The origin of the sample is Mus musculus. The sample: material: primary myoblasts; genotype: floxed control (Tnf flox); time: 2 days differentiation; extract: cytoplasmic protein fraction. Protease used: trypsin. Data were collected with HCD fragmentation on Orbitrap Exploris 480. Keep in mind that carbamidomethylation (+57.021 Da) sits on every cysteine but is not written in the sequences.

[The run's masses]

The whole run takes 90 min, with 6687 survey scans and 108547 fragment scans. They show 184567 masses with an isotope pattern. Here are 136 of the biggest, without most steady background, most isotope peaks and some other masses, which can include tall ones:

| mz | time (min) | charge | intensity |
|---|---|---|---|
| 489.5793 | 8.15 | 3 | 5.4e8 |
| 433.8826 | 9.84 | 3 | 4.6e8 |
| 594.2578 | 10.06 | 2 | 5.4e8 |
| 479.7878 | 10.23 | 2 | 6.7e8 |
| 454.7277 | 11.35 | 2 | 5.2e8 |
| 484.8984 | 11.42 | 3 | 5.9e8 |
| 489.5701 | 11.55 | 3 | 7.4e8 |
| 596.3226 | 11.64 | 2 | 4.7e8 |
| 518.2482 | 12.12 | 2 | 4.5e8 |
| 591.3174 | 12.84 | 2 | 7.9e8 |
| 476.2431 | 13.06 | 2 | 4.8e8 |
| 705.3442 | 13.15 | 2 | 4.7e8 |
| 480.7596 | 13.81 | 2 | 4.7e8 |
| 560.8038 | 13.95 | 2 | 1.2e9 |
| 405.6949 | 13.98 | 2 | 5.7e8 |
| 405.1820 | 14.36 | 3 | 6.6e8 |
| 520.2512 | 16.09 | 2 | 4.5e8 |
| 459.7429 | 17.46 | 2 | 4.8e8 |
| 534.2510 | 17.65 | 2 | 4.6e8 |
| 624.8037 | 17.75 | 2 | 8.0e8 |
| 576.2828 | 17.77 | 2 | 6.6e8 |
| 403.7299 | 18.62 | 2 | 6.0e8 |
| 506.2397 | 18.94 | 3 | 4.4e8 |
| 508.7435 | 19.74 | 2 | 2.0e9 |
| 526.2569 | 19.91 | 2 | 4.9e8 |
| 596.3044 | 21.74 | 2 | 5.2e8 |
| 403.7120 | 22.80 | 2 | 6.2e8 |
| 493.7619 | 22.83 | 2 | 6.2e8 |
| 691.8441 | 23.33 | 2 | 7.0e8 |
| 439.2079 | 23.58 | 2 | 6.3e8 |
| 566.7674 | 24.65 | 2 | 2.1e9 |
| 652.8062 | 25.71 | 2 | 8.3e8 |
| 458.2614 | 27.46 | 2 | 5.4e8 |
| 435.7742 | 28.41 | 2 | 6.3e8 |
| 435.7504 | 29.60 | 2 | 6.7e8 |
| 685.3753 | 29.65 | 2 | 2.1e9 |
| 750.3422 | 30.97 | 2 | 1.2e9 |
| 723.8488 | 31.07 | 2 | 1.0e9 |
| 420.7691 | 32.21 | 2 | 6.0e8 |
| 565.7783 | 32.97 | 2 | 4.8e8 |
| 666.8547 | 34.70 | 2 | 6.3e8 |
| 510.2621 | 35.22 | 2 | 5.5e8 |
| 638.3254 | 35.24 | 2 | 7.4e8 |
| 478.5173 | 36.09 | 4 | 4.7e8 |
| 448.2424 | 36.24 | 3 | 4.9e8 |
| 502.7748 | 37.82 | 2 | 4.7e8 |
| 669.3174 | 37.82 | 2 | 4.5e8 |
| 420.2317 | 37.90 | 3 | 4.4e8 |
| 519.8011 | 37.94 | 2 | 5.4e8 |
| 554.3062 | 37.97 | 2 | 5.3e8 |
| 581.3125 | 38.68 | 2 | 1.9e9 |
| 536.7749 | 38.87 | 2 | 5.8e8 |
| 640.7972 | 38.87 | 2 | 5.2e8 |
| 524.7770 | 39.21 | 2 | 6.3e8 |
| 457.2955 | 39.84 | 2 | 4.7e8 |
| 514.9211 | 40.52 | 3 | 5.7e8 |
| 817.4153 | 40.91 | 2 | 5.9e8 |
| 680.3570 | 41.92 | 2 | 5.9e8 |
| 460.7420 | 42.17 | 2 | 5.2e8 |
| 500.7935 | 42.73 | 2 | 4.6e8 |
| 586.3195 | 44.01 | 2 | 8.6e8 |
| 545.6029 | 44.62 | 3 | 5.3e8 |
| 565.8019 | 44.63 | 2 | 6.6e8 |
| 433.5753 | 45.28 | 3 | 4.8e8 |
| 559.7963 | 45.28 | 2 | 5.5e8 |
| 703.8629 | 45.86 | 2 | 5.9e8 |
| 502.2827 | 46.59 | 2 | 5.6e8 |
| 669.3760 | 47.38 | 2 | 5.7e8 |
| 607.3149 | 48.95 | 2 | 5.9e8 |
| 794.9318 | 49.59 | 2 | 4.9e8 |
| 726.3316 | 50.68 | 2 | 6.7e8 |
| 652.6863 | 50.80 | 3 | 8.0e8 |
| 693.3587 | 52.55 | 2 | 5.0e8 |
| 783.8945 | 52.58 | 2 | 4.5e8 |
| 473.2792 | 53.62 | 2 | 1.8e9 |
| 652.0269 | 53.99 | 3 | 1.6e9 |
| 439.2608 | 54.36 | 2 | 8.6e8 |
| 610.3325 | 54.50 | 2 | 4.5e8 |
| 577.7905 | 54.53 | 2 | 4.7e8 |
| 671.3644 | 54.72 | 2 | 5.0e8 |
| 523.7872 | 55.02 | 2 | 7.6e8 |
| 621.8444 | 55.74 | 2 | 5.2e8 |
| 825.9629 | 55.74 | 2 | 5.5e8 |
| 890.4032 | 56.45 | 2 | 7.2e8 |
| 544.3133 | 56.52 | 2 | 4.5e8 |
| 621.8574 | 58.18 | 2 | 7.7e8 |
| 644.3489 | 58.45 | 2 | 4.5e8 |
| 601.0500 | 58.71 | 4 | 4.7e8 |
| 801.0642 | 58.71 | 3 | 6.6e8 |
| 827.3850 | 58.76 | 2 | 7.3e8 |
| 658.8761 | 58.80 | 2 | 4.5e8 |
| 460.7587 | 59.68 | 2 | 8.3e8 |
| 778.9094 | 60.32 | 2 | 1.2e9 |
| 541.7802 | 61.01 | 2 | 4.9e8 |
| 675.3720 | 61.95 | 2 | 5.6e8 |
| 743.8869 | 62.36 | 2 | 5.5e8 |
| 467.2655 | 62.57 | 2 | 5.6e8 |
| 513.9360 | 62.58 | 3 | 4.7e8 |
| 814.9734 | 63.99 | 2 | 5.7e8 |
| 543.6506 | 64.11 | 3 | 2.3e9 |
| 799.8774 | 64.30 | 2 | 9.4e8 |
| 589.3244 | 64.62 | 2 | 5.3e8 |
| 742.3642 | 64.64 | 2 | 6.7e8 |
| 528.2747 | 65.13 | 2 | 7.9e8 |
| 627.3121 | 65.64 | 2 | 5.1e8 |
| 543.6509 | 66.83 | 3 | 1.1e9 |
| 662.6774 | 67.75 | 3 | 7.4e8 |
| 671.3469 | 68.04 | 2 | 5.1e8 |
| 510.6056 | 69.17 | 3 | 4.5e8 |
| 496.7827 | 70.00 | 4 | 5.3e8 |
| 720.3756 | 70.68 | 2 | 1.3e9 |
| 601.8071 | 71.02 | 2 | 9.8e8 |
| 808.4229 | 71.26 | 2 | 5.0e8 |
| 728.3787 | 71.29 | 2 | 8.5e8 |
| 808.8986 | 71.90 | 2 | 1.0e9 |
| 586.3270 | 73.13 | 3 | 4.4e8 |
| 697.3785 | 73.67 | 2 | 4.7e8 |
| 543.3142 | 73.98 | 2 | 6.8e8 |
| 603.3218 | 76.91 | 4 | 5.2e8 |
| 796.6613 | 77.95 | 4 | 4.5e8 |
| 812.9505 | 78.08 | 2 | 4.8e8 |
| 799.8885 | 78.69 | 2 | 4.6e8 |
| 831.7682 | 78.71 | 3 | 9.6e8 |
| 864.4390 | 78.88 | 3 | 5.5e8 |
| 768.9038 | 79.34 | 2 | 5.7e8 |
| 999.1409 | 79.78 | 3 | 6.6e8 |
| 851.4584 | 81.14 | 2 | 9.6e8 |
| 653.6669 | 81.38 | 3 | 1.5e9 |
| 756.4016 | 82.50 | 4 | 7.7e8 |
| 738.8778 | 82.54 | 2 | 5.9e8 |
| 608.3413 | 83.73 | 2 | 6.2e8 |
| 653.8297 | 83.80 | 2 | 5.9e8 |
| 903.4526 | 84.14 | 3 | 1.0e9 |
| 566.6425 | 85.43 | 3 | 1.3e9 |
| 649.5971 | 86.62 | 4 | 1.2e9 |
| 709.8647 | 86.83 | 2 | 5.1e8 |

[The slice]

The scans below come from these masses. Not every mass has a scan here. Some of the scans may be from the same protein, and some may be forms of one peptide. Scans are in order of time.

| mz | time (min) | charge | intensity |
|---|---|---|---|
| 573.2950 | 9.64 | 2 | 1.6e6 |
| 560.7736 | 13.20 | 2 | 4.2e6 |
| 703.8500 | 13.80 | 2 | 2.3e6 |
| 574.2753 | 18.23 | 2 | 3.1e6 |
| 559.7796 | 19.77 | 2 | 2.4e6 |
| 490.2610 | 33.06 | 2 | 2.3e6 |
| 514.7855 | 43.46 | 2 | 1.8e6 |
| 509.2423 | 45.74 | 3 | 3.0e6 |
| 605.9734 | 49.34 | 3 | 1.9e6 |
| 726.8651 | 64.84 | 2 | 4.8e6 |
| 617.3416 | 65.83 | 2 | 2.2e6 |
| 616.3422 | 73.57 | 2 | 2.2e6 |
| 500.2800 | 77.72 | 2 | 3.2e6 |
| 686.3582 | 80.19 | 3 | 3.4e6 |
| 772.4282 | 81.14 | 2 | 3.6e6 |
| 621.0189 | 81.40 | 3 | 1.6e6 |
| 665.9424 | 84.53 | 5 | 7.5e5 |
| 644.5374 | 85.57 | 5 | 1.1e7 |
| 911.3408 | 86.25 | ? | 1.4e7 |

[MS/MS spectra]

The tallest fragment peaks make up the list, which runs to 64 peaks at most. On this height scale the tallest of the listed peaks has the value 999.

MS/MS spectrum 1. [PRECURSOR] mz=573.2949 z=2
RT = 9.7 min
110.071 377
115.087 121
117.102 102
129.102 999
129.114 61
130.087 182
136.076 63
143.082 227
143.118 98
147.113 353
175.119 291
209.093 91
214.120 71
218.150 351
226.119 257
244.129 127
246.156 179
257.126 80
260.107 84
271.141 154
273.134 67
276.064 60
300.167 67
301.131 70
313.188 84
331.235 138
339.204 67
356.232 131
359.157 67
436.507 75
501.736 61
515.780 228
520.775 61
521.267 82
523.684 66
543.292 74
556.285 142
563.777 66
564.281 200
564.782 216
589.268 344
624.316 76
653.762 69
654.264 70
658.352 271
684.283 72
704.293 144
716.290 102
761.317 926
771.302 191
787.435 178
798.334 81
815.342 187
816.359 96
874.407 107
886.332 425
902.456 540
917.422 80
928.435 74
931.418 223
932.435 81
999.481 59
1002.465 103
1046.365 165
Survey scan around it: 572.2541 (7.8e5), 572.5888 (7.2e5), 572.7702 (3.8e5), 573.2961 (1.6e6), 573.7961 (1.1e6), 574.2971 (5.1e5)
Matched peaks: 147.11 y1 | 218.15 y2 | 331.24 y3 | 787.44 y7 | 902.46 y8 | 515.78 y9 2+ | 244.13 b2 | 359.16 b3 | 716.29 b6 | 815.34 b7 | 928.44 b8 | 999.48 b9 | 129.10 y1-H2O | 130.09 y1-NH3 | 226.12 b2-H2O | 798.33 b7-NH3 | 564.28 p-H2O 2+ | 564.78 p-NH3 2+
Best candidate: DKDNENVIAK (almost certain)

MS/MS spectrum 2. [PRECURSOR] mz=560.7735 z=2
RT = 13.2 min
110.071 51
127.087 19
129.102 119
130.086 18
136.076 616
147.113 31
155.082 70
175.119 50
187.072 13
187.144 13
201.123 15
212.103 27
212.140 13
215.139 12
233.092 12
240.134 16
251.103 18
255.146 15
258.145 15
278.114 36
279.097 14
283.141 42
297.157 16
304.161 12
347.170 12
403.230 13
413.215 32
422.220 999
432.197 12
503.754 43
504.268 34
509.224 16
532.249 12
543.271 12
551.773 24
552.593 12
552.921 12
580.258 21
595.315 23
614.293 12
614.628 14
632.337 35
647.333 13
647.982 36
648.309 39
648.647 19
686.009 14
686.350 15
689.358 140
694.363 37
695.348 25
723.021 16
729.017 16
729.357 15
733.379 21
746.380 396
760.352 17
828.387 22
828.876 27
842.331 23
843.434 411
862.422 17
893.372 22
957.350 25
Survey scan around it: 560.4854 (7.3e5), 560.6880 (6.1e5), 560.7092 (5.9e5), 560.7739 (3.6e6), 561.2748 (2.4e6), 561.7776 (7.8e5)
Matched peaks: 175.12 y1 | 304.16 y2 | 403.23 y3 | 632.34 y6 | 689.36 y7 | 746.38 y8 | 843.43 y9 | 422.22 y9 2+ | 503.75 y10 2+ | 278.11 b3 | 729.36 y8-NH3 | 413.22 y9-H2O 2+ | 551.77 p-H2O 2+ | 127.09 int. PG-CO | 155.08 int. PG | 201.12 int. TV | 212.10 int. PGG | 240.13 int. GTV-H2O | 258.15 int. GTV | 283.14 int. PGGA | 136.08 imm Y
Best candidate: GGYPGGAGTVER (almost certain)

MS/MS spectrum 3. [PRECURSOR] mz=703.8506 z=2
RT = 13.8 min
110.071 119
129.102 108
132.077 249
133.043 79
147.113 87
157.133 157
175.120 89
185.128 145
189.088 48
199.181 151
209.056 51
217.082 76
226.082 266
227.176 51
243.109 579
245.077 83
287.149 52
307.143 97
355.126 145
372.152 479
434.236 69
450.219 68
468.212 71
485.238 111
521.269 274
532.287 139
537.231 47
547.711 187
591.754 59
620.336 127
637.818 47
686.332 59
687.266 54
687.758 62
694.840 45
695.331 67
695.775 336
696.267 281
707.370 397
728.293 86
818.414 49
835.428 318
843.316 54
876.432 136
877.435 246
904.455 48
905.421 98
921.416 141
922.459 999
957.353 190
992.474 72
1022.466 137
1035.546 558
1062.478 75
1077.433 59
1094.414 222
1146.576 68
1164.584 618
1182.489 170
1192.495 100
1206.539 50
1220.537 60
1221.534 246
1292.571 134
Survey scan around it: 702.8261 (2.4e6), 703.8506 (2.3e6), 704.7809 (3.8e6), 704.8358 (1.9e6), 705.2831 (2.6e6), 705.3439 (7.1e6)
Matched peaks: 175.12 y1 | 434.24 y4 | 521.27 y5 | 620.34 y6 | 707.37 y7 | 835.43 y8 | 922.46 y9 | 1035.55 y10 | 1164.58 y11 | 243.11 b2 | 372.15 b3 | 485.24 b4 | 904.46 y9-H2O | 1146.58 y11-H2O | 637.82 y12-H2O 2+ | 226.08 b2-NH3 | 355.13 b3-NH3 | 468.21 b4-NH3 | 694.84 p-H2O 2+ | 695.33 p-NH3 2+ | 189.09 int. ST
Best candidate: NQELSQSVSSTAR (almost certain)

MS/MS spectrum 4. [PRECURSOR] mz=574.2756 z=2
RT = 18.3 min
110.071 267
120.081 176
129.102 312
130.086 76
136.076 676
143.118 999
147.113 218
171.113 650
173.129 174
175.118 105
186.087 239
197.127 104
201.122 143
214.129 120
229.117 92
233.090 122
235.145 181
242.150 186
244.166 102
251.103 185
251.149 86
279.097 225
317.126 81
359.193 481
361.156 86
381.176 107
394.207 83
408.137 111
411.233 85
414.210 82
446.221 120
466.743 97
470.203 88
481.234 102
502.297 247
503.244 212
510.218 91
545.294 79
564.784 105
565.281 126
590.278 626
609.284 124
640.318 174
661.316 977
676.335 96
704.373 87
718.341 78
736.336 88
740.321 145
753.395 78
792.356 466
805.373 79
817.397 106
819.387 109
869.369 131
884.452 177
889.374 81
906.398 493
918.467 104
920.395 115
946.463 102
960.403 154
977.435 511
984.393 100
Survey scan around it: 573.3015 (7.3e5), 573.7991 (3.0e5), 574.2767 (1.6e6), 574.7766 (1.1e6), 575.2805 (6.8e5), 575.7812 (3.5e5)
Matched peaks: 147.11 y1 | 359.19 y3 | 446.22 y4 | 503.24 y5 | 590.28 y6 | 661.32 y7 | 792.36 y8 | 906.40 y9 | 977.44 y10 | 171.11 b2 | 242.15 b3 | 129.10 y1-H2O | 130.09 y1-NH3 | 889.37 y9-NH3 | 960.40 y10-NH3 | 470.20 b5-NH3 | 143.12 a2 | 186.09 int. AN | 317.13 int. ANM
Best candidate: GLANMASGSPDK (almost certain)

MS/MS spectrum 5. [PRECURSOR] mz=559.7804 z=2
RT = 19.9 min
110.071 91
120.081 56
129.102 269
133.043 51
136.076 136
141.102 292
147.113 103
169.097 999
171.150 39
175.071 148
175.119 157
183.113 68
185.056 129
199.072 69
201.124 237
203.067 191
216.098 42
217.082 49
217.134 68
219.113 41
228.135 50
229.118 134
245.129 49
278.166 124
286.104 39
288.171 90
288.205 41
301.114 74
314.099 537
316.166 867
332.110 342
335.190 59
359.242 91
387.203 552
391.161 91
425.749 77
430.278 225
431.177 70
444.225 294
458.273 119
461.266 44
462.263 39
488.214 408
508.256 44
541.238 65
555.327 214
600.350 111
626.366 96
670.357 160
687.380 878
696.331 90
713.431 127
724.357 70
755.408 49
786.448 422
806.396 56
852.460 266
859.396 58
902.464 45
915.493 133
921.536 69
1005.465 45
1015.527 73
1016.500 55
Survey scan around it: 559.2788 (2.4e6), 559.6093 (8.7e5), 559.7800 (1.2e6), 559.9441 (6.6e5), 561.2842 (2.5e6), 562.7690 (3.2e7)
Matched peaks: 175.12 y1 | 288.21 y2 | 359.24 y3 | 430.28 y4 | 687.38 y6 | 786.45 y7 | 915.49 y8 | 203.07 b2 | 332.11 b3 | 431.18 b4 | 670.36 y6-NH3 | 335.19 y6-H2O 2+ | 185.06 b2-H2O | 314.10 b3-H2O | 175.07 a2
Best candidate: DSEVQEAALR isolated at M+1 (almost certain)

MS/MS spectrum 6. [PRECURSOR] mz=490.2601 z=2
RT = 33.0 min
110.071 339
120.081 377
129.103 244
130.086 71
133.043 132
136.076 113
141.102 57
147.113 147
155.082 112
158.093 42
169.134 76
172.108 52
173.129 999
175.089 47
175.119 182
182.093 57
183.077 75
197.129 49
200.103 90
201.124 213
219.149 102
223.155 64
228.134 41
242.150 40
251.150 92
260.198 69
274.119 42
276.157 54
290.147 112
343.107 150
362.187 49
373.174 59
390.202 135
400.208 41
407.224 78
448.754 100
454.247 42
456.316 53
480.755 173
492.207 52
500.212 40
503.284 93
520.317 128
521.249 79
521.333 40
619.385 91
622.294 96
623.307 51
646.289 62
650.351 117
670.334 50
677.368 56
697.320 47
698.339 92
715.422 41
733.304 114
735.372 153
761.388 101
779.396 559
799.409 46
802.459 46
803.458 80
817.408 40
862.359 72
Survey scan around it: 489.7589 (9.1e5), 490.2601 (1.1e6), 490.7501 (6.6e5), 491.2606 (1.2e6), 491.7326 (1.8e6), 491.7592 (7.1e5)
Matched peaks: 147.11 y1 | 276.16 y2 | 390.20 y3 | 503.28 y4 | 650.35 y5 | 779.40 y6 | 201.12 b2 | 129.10 y1-H2O | 130.09 y1-NH3 | 373.17 y3-NH3 | 761.39 y6-H2O | 173.13 a2 | 120.08 imm F
Best candidate: TVEFLNEK (almost certain)

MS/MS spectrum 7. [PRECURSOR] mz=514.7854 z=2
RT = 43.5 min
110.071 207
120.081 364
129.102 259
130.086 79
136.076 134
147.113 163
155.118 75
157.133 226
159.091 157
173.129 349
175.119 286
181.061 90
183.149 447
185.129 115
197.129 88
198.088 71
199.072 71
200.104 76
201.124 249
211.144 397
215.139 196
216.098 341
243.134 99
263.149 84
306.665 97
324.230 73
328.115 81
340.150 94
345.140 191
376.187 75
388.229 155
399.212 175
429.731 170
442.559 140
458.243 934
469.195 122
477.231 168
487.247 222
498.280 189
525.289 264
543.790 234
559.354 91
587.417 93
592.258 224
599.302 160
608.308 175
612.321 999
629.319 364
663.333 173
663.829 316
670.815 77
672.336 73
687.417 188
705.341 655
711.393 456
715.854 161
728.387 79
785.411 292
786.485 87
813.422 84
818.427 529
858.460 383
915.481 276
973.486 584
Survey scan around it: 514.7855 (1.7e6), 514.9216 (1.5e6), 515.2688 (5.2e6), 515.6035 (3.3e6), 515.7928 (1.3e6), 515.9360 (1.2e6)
Matched peaks: 147.11 y1 | 376.19 y3 | 477.23 y4 | 592.26 y5 | 705.34 y6 | 818.43 y7 | 915.48 y8 | 458.24 y8 2+ | 211.14 b2 | 324.23 b3 | 129.10 y1-H2O | 130.09 y1-NH3 | 183.15 a2
Best candidate: LPLLDTNDK (almost certain)
Probably co-isolated: LSQELDFVSHNVR (3+, m/z 515.27): 175.12 y1 | 201.12 b2 | 388.23 y3 | 525.29 y4 | 612.32 y5 | 711.39 y6 | 858.46 y7 | 973.49 y8

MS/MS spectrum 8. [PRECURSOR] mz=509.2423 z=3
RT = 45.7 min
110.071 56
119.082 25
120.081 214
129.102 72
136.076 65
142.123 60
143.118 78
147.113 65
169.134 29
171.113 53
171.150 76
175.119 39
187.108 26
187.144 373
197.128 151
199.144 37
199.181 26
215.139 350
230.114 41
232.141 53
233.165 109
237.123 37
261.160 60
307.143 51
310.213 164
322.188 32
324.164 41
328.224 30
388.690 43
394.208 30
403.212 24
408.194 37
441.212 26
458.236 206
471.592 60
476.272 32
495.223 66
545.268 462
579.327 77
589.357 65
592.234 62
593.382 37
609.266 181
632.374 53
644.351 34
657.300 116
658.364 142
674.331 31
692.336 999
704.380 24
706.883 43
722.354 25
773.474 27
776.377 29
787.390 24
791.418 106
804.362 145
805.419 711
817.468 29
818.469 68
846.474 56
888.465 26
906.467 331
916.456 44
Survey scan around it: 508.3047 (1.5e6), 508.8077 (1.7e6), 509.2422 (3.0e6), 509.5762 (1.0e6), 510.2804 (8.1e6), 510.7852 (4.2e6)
Matched peaks: 147.11 y1 | 307.14 y2 | 408.19 y3 | 495.22 y4 | 609.27 y5 | 722.35 y6 | 187.11 b2 | 324.16 b3 | 657.30 b6 | 804.36 b7 | 129.10 y1-H2O | 592.23 y5-NH3 | 776.38 a7 | 110.07 imm H | 120.08 imm F
Best candidate: SVHFGEFLNSTCK (almost certain)

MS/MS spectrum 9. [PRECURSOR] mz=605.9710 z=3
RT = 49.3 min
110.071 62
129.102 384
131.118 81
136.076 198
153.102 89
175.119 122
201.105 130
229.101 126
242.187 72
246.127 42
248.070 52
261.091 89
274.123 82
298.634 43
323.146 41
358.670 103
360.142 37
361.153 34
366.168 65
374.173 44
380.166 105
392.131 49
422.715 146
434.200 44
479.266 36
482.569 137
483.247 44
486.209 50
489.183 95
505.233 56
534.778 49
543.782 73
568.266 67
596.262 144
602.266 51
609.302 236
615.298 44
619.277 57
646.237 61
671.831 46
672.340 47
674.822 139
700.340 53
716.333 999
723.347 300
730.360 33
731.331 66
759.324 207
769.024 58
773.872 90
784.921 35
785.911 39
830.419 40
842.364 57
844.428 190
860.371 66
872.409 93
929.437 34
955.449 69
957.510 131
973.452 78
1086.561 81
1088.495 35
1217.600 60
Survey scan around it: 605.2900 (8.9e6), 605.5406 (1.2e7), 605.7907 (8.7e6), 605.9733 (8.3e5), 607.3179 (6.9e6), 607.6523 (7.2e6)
Matched peaks: 175.12 y1 | 615.30 y11 2+ | 671.83 y12 2+ | 784.92 y14 2+ | 248.07 b2 | 361.15 b3 | 110.07 imm H | 136.08 imm Y
Best candidate: SCLILCYGHVAAQAPR (highly likely)
Probably co-isolated: ICANHYITPMMELKPNAGSDR (4+, m/z 605.29): 274.12 b2 | 434.20 y4 | 505.23 y5 | 596.26 b5 | 619.28 y6 | 716.33 y7 | 759.32 b6 | 844.43 y8 | 872.41 b7 | 957.51 y9 | 973.45 b8 | 1217.60 y11

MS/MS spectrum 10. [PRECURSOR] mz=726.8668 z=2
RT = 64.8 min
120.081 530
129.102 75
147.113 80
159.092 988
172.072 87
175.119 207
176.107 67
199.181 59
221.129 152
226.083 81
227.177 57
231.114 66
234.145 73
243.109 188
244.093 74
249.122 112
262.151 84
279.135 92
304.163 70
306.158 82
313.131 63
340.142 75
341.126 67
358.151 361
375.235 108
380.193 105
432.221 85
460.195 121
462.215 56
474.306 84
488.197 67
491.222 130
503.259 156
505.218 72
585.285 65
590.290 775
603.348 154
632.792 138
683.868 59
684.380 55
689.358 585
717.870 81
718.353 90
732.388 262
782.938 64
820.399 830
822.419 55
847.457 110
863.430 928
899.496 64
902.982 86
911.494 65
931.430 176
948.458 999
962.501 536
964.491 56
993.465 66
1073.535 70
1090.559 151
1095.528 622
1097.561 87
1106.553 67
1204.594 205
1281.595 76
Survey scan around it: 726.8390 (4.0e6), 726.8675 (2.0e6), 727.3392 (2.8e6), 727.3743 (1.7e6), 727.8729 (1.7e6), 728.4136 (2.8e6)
Matched peaks: 175.12 y1 | 262.15 y2 | 375.24 y3 | 474.31 y4 | 603.35 y5 | 732.39 y6 | 863.43 y7 | 432.22 y7 2+ | 962.50 y8 | 1090.56 y9 | 1204.59 y10 | 249.12 b2 | 491.22 b4 | 590.29 b5 | 1073.54 y9-NH3 | 231.11 b2-H2O | 221.13 a2 | 718.35 p-NH3 2+ | 120.08 imm F
Best candidate: FTNQVMEEVLSR (highly likely)

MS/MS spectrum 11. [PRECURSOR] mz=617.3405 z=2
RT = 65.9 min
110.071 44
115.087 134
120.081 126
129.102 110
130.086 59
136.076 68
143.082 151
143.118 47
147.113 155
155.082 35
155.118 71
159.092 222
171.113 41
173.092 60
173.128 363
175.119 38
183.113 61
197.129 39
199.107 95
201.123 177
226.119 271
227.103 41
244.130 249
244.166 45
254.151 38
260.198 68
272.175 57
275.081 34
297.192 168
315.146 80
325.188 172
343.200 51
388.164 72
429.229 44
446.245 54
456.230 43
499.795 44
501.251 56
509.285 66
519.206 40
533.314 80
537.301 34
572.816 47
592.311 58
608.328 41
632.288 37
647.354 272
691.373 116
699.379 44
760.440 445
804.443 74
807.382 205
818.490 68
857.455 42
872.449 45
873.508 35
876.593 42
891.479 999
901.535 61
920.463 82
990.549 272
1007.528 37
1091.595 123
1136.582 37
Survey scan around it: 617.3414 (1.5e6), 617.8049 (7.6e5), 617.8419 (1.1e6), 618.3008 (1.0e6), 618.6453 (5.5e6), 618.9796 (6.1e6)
Matched peaks: 147.11 y1 | 260.20 y2 | 533.31 y4 | 647.35 y5 | 760.44 y6 | 891.48 y7 | 446.25 y7 2+ | 990.55 y8 | 1091.60 y9 | 143.08 b2 | 244.13 b3 | 343.20 b4 | 129.10 y1-H2O | 130.09 y1-NH3 | 537.30 y9-H2O 2+ | 572.82 y10-H2O 2+ | 226.12 b3-H2O | 325.19 b4-H2O | 456.23 b5-H2O | 115.09 a2 | 608.33 p-H2O 2+ | 155.08 int. AT-H2O | 173.09 int. AT | 173.13 int. TV-CO | 183.11 int. TV-H2O | 201.12 int. TV | 275.08 int. NC | 388.16 int. INC | 501.25 int. INCL | 519.21 int. MINC
Best candidate: AATVMINCLLK (almost certain)

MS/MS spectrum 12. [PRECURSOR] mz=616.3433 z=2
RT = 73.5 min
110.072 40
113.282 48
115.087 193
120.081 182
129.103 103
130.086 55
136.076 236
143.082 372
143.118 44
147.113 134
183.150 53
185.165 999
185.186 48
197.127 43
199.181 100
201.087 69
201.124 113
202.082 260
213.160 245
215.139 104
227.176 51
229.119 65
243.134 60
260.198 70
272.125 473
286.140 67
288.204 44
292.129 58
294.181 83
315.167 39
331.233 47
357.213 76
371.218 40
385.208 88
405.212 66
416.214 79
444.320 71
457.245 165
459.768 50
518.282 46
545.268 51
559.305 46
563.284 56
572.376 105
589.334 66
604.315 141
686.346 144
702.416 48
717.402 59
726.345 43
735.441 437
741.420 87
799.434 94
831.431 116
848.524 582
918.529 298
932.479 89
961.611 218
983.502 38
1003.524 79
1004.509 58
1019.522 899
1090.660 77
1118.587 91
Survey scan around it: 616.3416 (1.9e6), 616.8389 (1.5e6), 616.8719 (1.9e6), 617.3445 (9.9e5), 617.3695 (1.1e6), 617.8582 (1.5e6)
Matched peaks: 147.11 y1 | 294.18 y2 | 457.25 y3 | 604.32 y4 | 717.40 y5 | 932.48 y7 | 1019.52 y8 | 1118.59 y9 | 213.16 b2 | 129.10 y1-H2O | 130.09 y1-NH3 | 185.17 a2 | 416.21 int. STNL | 120.08 imm F | 136.08 imm Y
Best candidate: LVSTNLFYFK (almost certain)
Probably co-isolated: AAEILYQLALK (2+, m/z 616.87): 143.08 b2 | 260.20 y2 | 272.13 b3 | 331.23 y3 | 385.21 b4 | 444.32 y4 | 572.38 y5 | 735.44 y6 | 848.52 y7 | 961.61 y8

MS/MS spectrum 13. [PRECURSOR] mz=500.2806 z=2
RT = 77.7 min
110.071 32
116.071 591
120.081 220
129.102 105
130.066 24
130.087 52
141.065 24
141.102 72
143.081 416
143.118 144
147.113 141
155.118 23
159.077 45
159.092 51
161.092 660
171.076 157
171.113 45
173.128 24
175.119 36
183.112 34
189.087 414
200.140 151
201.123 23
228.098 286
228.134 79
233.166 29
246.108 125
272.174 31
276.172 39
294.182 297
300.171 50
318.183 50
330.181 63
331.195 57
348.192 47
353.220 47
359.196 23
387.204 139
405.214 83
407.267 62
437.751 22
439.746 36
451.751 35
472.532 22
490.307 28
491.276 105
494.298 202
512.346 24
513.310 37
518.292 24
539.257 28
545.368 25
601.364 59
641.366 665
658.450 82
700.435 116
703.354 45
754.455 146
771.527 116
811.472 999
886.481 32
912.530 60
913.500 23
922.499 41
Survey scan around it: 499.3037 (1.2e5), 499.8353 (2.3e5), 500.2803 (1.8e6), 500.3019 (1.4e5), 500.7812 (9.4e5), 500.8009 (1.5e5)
Matched peaks: 147.11 y1 | 294.18 y2 | 407.27 y3 | 494.30 y4 | 641.37 y5 | 754.46 y6 | 811.47 y7 | 912.53 y8 | 189.09 b2 | 246.11 b3 | 359.20 b4 | 129.10 y1-H2O | 130.09 y1-NH3 | 276.17 y2-H2O | 171.08 b2-H2O | 228.10 b3-H2O | 161.09 a2 | 491.28 p-H2O 2+ | 141.07 int. TG-H2O | 143.12 int. GI-CO | 159.08 int. TG | 171.11 int. GI | 173.13 int. SI-CO | 183.11 int. SI-H2O | 201.12 int. SI | 318.18 int. GIF | 330.18 int. IFS-H2O | 348.19 int. IFS | 405.21 int. GIFS | 120.08 imm F
Best candidate: STGIFSIFK (almost certain)

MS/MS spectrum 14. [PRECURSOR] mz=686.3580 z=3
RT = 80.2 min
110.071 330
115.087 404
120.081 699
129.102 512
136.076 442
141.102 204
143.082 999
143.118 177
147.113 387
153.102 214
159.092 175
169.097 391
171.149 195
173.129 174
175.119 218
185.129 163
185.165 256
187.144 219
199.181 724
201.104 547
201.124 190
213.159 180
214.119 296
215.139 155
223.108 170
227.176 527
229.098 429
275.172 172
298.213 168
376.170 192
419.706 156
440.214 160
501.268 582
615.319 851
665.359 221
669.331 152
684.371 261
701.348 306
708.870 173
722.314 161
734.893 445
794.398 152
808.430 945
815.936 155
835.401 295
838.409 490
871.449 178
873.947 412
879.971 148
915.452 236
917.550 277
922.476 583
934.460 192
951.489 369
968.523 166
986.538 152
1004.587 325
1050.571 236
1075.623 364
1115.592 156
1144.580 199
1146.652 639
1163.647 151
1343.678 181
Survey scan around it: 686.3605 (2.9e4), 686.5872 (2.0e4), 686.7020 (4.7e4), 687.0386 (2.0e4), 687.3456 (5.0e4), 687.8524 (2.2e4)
Matched peaks: 147.11 y1 | 275.17 y2 | 501.27 y4 | 701.35 y6 | 838.41 y7 | 419.71 y7 2+ | 951.49 y8 | 1050.57 y9 | 1163.65 y10 | 684.37 y12 2+ | 734.89 y13 2+ | 808.43 y14 2+ | 873.95 y15 2+ | 922.48 y16 2+ | 615.32 y16 3+ | 143.08 b2 | 214.12 b3 | 129.10 y1-H2O | 934.46 y8-NH3 | 115.09 a2 | 141.10 int. AP-CO | 169.10 int. AP | 185.17 int. LV-CO | 213.16 int. LV | 376.17 int. PMF | 110.07 imm H | 120.08 imm F
Best candidate: AAAPMFTGFLVLHAEPEQK (almost certain)

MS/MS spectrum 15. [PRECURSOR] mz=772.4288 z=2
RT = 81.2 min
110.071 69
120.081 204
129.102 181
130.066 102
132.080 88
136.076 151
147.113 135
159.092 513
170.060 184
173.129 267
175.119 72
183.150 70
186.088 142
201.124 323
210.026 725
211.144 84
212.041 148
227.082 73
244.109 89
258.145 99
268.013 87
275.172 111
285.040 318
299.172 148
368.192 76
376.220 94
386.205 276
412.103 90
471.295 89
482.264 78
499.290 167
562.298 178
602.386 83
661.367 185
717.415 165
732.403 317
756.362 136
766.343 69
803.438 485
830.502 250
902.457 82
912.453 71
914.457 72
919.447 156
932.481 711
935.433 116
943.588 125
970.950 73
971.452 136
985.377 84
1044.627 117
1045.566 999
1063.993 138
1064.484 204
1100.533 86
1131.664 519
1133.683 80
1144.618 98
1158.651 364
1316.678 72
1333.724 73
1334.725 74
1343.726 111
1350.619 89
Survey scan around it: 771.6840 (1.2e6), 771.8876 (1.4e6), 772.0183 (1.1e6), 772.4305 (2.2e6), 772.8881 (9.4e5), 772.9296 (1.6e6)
Matched peaks: 175.12 y1 | 562.30 y5 | 661.37 y6 | 732.40 y7 | 803.44 y8 | 932.48 y9 | 1045.57 y10 | 1158.65 y11 | 1343.73 y13 | 201.12 b2 | 258.15 b3 | 386.21 b4 | 499.29 b5 | 368.19 b4-H2O | 482.26 b5-NH3 | 173.13 a2 | 471.30 a5 | 186.09 int. GQ | 299.17 int. LGQ
Best candidate: SLGQILEAAVNVSSR (almost certain)

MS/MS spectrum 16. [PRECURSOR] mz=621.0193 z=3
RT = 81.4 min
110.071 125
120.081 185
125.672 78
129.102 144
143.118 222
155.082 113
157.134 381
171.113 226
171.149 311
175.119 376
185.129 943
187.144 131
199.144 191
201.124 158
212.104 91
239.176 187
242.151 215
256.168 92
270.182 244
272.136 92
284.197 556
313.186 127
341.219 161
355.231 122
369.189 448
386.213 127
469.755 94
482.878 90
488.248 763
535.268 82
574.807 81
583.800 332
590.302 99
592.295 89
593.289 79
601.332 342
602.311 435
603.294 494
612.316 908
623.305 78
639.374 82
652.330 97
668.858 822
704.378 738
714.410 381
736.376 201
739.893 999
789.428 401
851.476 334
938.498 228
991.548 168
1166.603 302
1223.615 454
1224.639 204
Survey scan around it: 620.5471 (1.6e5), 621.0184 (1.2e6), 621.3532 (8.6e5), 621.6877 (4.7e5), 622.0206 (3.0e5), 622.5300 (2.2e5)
Matched peaks: 175.12 y1 | 488.25 y4 | 601.33 y5 | 714.41 y6 | 851.48 y7 | 938.50 y8 | 469.76 y8 2+ | 535.27 y9 2+ | 1166.60 y10 | 583.80 y10 2+ | 1223.62 y11 | 612.32 y11 2+ | 668.86 y12 2+ | 704.38 y13 2+ | 739.89 y14 2+ | 789.43 y15 2+ | 185.13 b2 | 284.20 b3 | 574.81 y10-H2O 2+ | 157.13 a2 | 143.12 int. AV-CO | 155.08 int. GP | 171.11 int. AV | 171.15 int. VV-CO | 199.14 int. VV | 242.15 int. VAA | 256.17 int. AAL | 270.18 int. AVV | 313.19 int. AALG | 341.22 int. AVVA | 110.07 imm H
Best candidate: LAVVAALGPMSHLLPSER (almost certain)

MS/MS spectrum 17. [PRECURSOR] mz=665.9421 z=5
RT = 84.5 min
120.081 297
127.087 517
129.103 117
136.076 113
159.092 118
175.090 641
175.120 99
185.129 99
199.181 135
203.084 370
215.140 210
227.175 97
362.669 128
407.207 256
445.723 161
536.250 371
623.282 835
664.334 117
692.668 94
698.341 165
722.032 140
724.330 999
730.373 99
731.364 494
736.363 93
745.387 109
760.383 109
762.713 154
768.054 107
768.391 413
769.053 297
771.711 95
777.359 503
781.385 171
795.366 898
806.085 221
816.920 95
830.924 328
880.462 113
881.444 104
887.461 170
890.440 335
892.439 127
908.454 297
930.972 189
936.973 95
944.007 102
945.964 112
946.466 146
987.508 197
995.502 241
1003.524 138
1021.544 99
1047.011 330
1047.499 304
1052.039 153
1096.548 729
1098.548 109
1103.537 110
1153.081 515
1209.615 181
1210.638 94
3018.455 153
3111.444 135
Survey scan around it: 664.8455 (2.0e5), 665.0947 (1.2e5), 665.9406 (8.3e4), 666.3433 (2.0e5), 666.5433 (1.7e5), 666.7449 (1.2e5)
Matched peaks: 175.12 y1 | 407.21 y3 | 536.25 y4 | 623.28 y5 | 724.33 y6 | 362.67 y6 2+ | 795.37 y7 | 908.45 y8 | 1021.54 y9 | 203.08 b2 | 1047.01 b20 2+ | 698.34 b20 3+ | 1096.55 b21 2+ | 731.36 b21 3+ | 1153.08 b22 2+ | 769.05 b22 3+ | 1209.62 b23 2+ | 777.36 y7-H2O | 890.44 y8-H2O | 445.72 y8-H2O 2+ | 1003.52 y9-H2O | 880.46 y17-NH3 2+ | 1052.04 y20-NH3 2+ | 175.09 a2 | 185.13 int. LA | 199.18 int. IL-CO | 227.18 int. IL
Best candidate: AMETVLSSHIHDLDKDTAGAVILLATSEMTR (highly likely)

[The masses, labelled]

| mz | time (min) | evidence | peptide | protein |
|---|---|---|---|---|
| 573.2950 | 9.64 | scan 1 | DKDNENVIAK | Tmf1 |
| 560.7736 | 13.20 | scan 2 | GGYPGGAGTVER | Fzd1 |
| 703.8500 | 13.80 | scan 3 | NQELSQSVSSTAR | Tmf1 |
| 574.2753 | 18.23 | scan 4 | GLANMASGSPDK | Mroh1 |
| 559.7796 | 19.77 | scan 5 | DSEVQEAALR isolated at M+1 | Tmf1 |
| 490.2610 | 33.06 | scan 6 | TVEFLNEK | Tmf1 |
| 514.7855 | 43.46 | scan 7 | LPLLDTNDK | Mroh1 |
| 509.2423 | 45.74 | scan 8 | SVHFGEFLNSTCK | Mroh1 |
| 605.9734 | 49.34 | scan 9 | SCLILCYGHVAAQAPR | Mroh1 |
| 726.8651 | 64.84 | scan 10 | FTNQVMEEVLSR | Mroh1 |
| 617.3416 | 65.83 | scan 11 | AATVMINCLLK | Mroh1 |
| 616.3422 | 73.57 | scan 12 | LVSTNLFYFK | Mroh1 |
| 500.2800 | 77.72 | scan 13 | STGIFSIFK | Mroh1 |
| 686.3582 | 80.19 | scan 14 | AAAPMFTGFLVLHAEPEQK | Mroh1 |
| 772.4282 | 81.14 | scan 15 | SLGQILEAAVNVSSR | Mroh1 |
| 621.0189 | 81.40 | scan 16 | LAVVAALGPMSHLLPSER | Mroh1 |
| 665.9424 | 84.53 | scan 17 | AMETVLSSHIHDLDKDTAGAVILLATSEMTR | Mroh1 |
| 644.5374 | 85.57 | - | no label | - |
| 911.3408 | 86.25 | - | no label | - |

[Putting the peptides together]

- Scans 1, 3, 5 and 6: 4 peptides of TATA element modulatory factor (Tmf1, B9EKI3). These scans cover residues 448-455, 581-590, 676-685 and 755-767 of its 1091 residues.
- Scans 4, 7, 8, 9, 10, 11, 12, 13, 14, 15, 16 and 17: 12 peptides of Maestro heat-like repeat-containing protein family member 1 (Mroh1, E0CZ22). These scans cover residues 68-98, 121-132, 241-258, 286-300, 397-405, 717-725, 737-752, 1071-1081, 1385-1396, 1542-1554, 1567-1576 and 1584-1602 of its 1640 residues.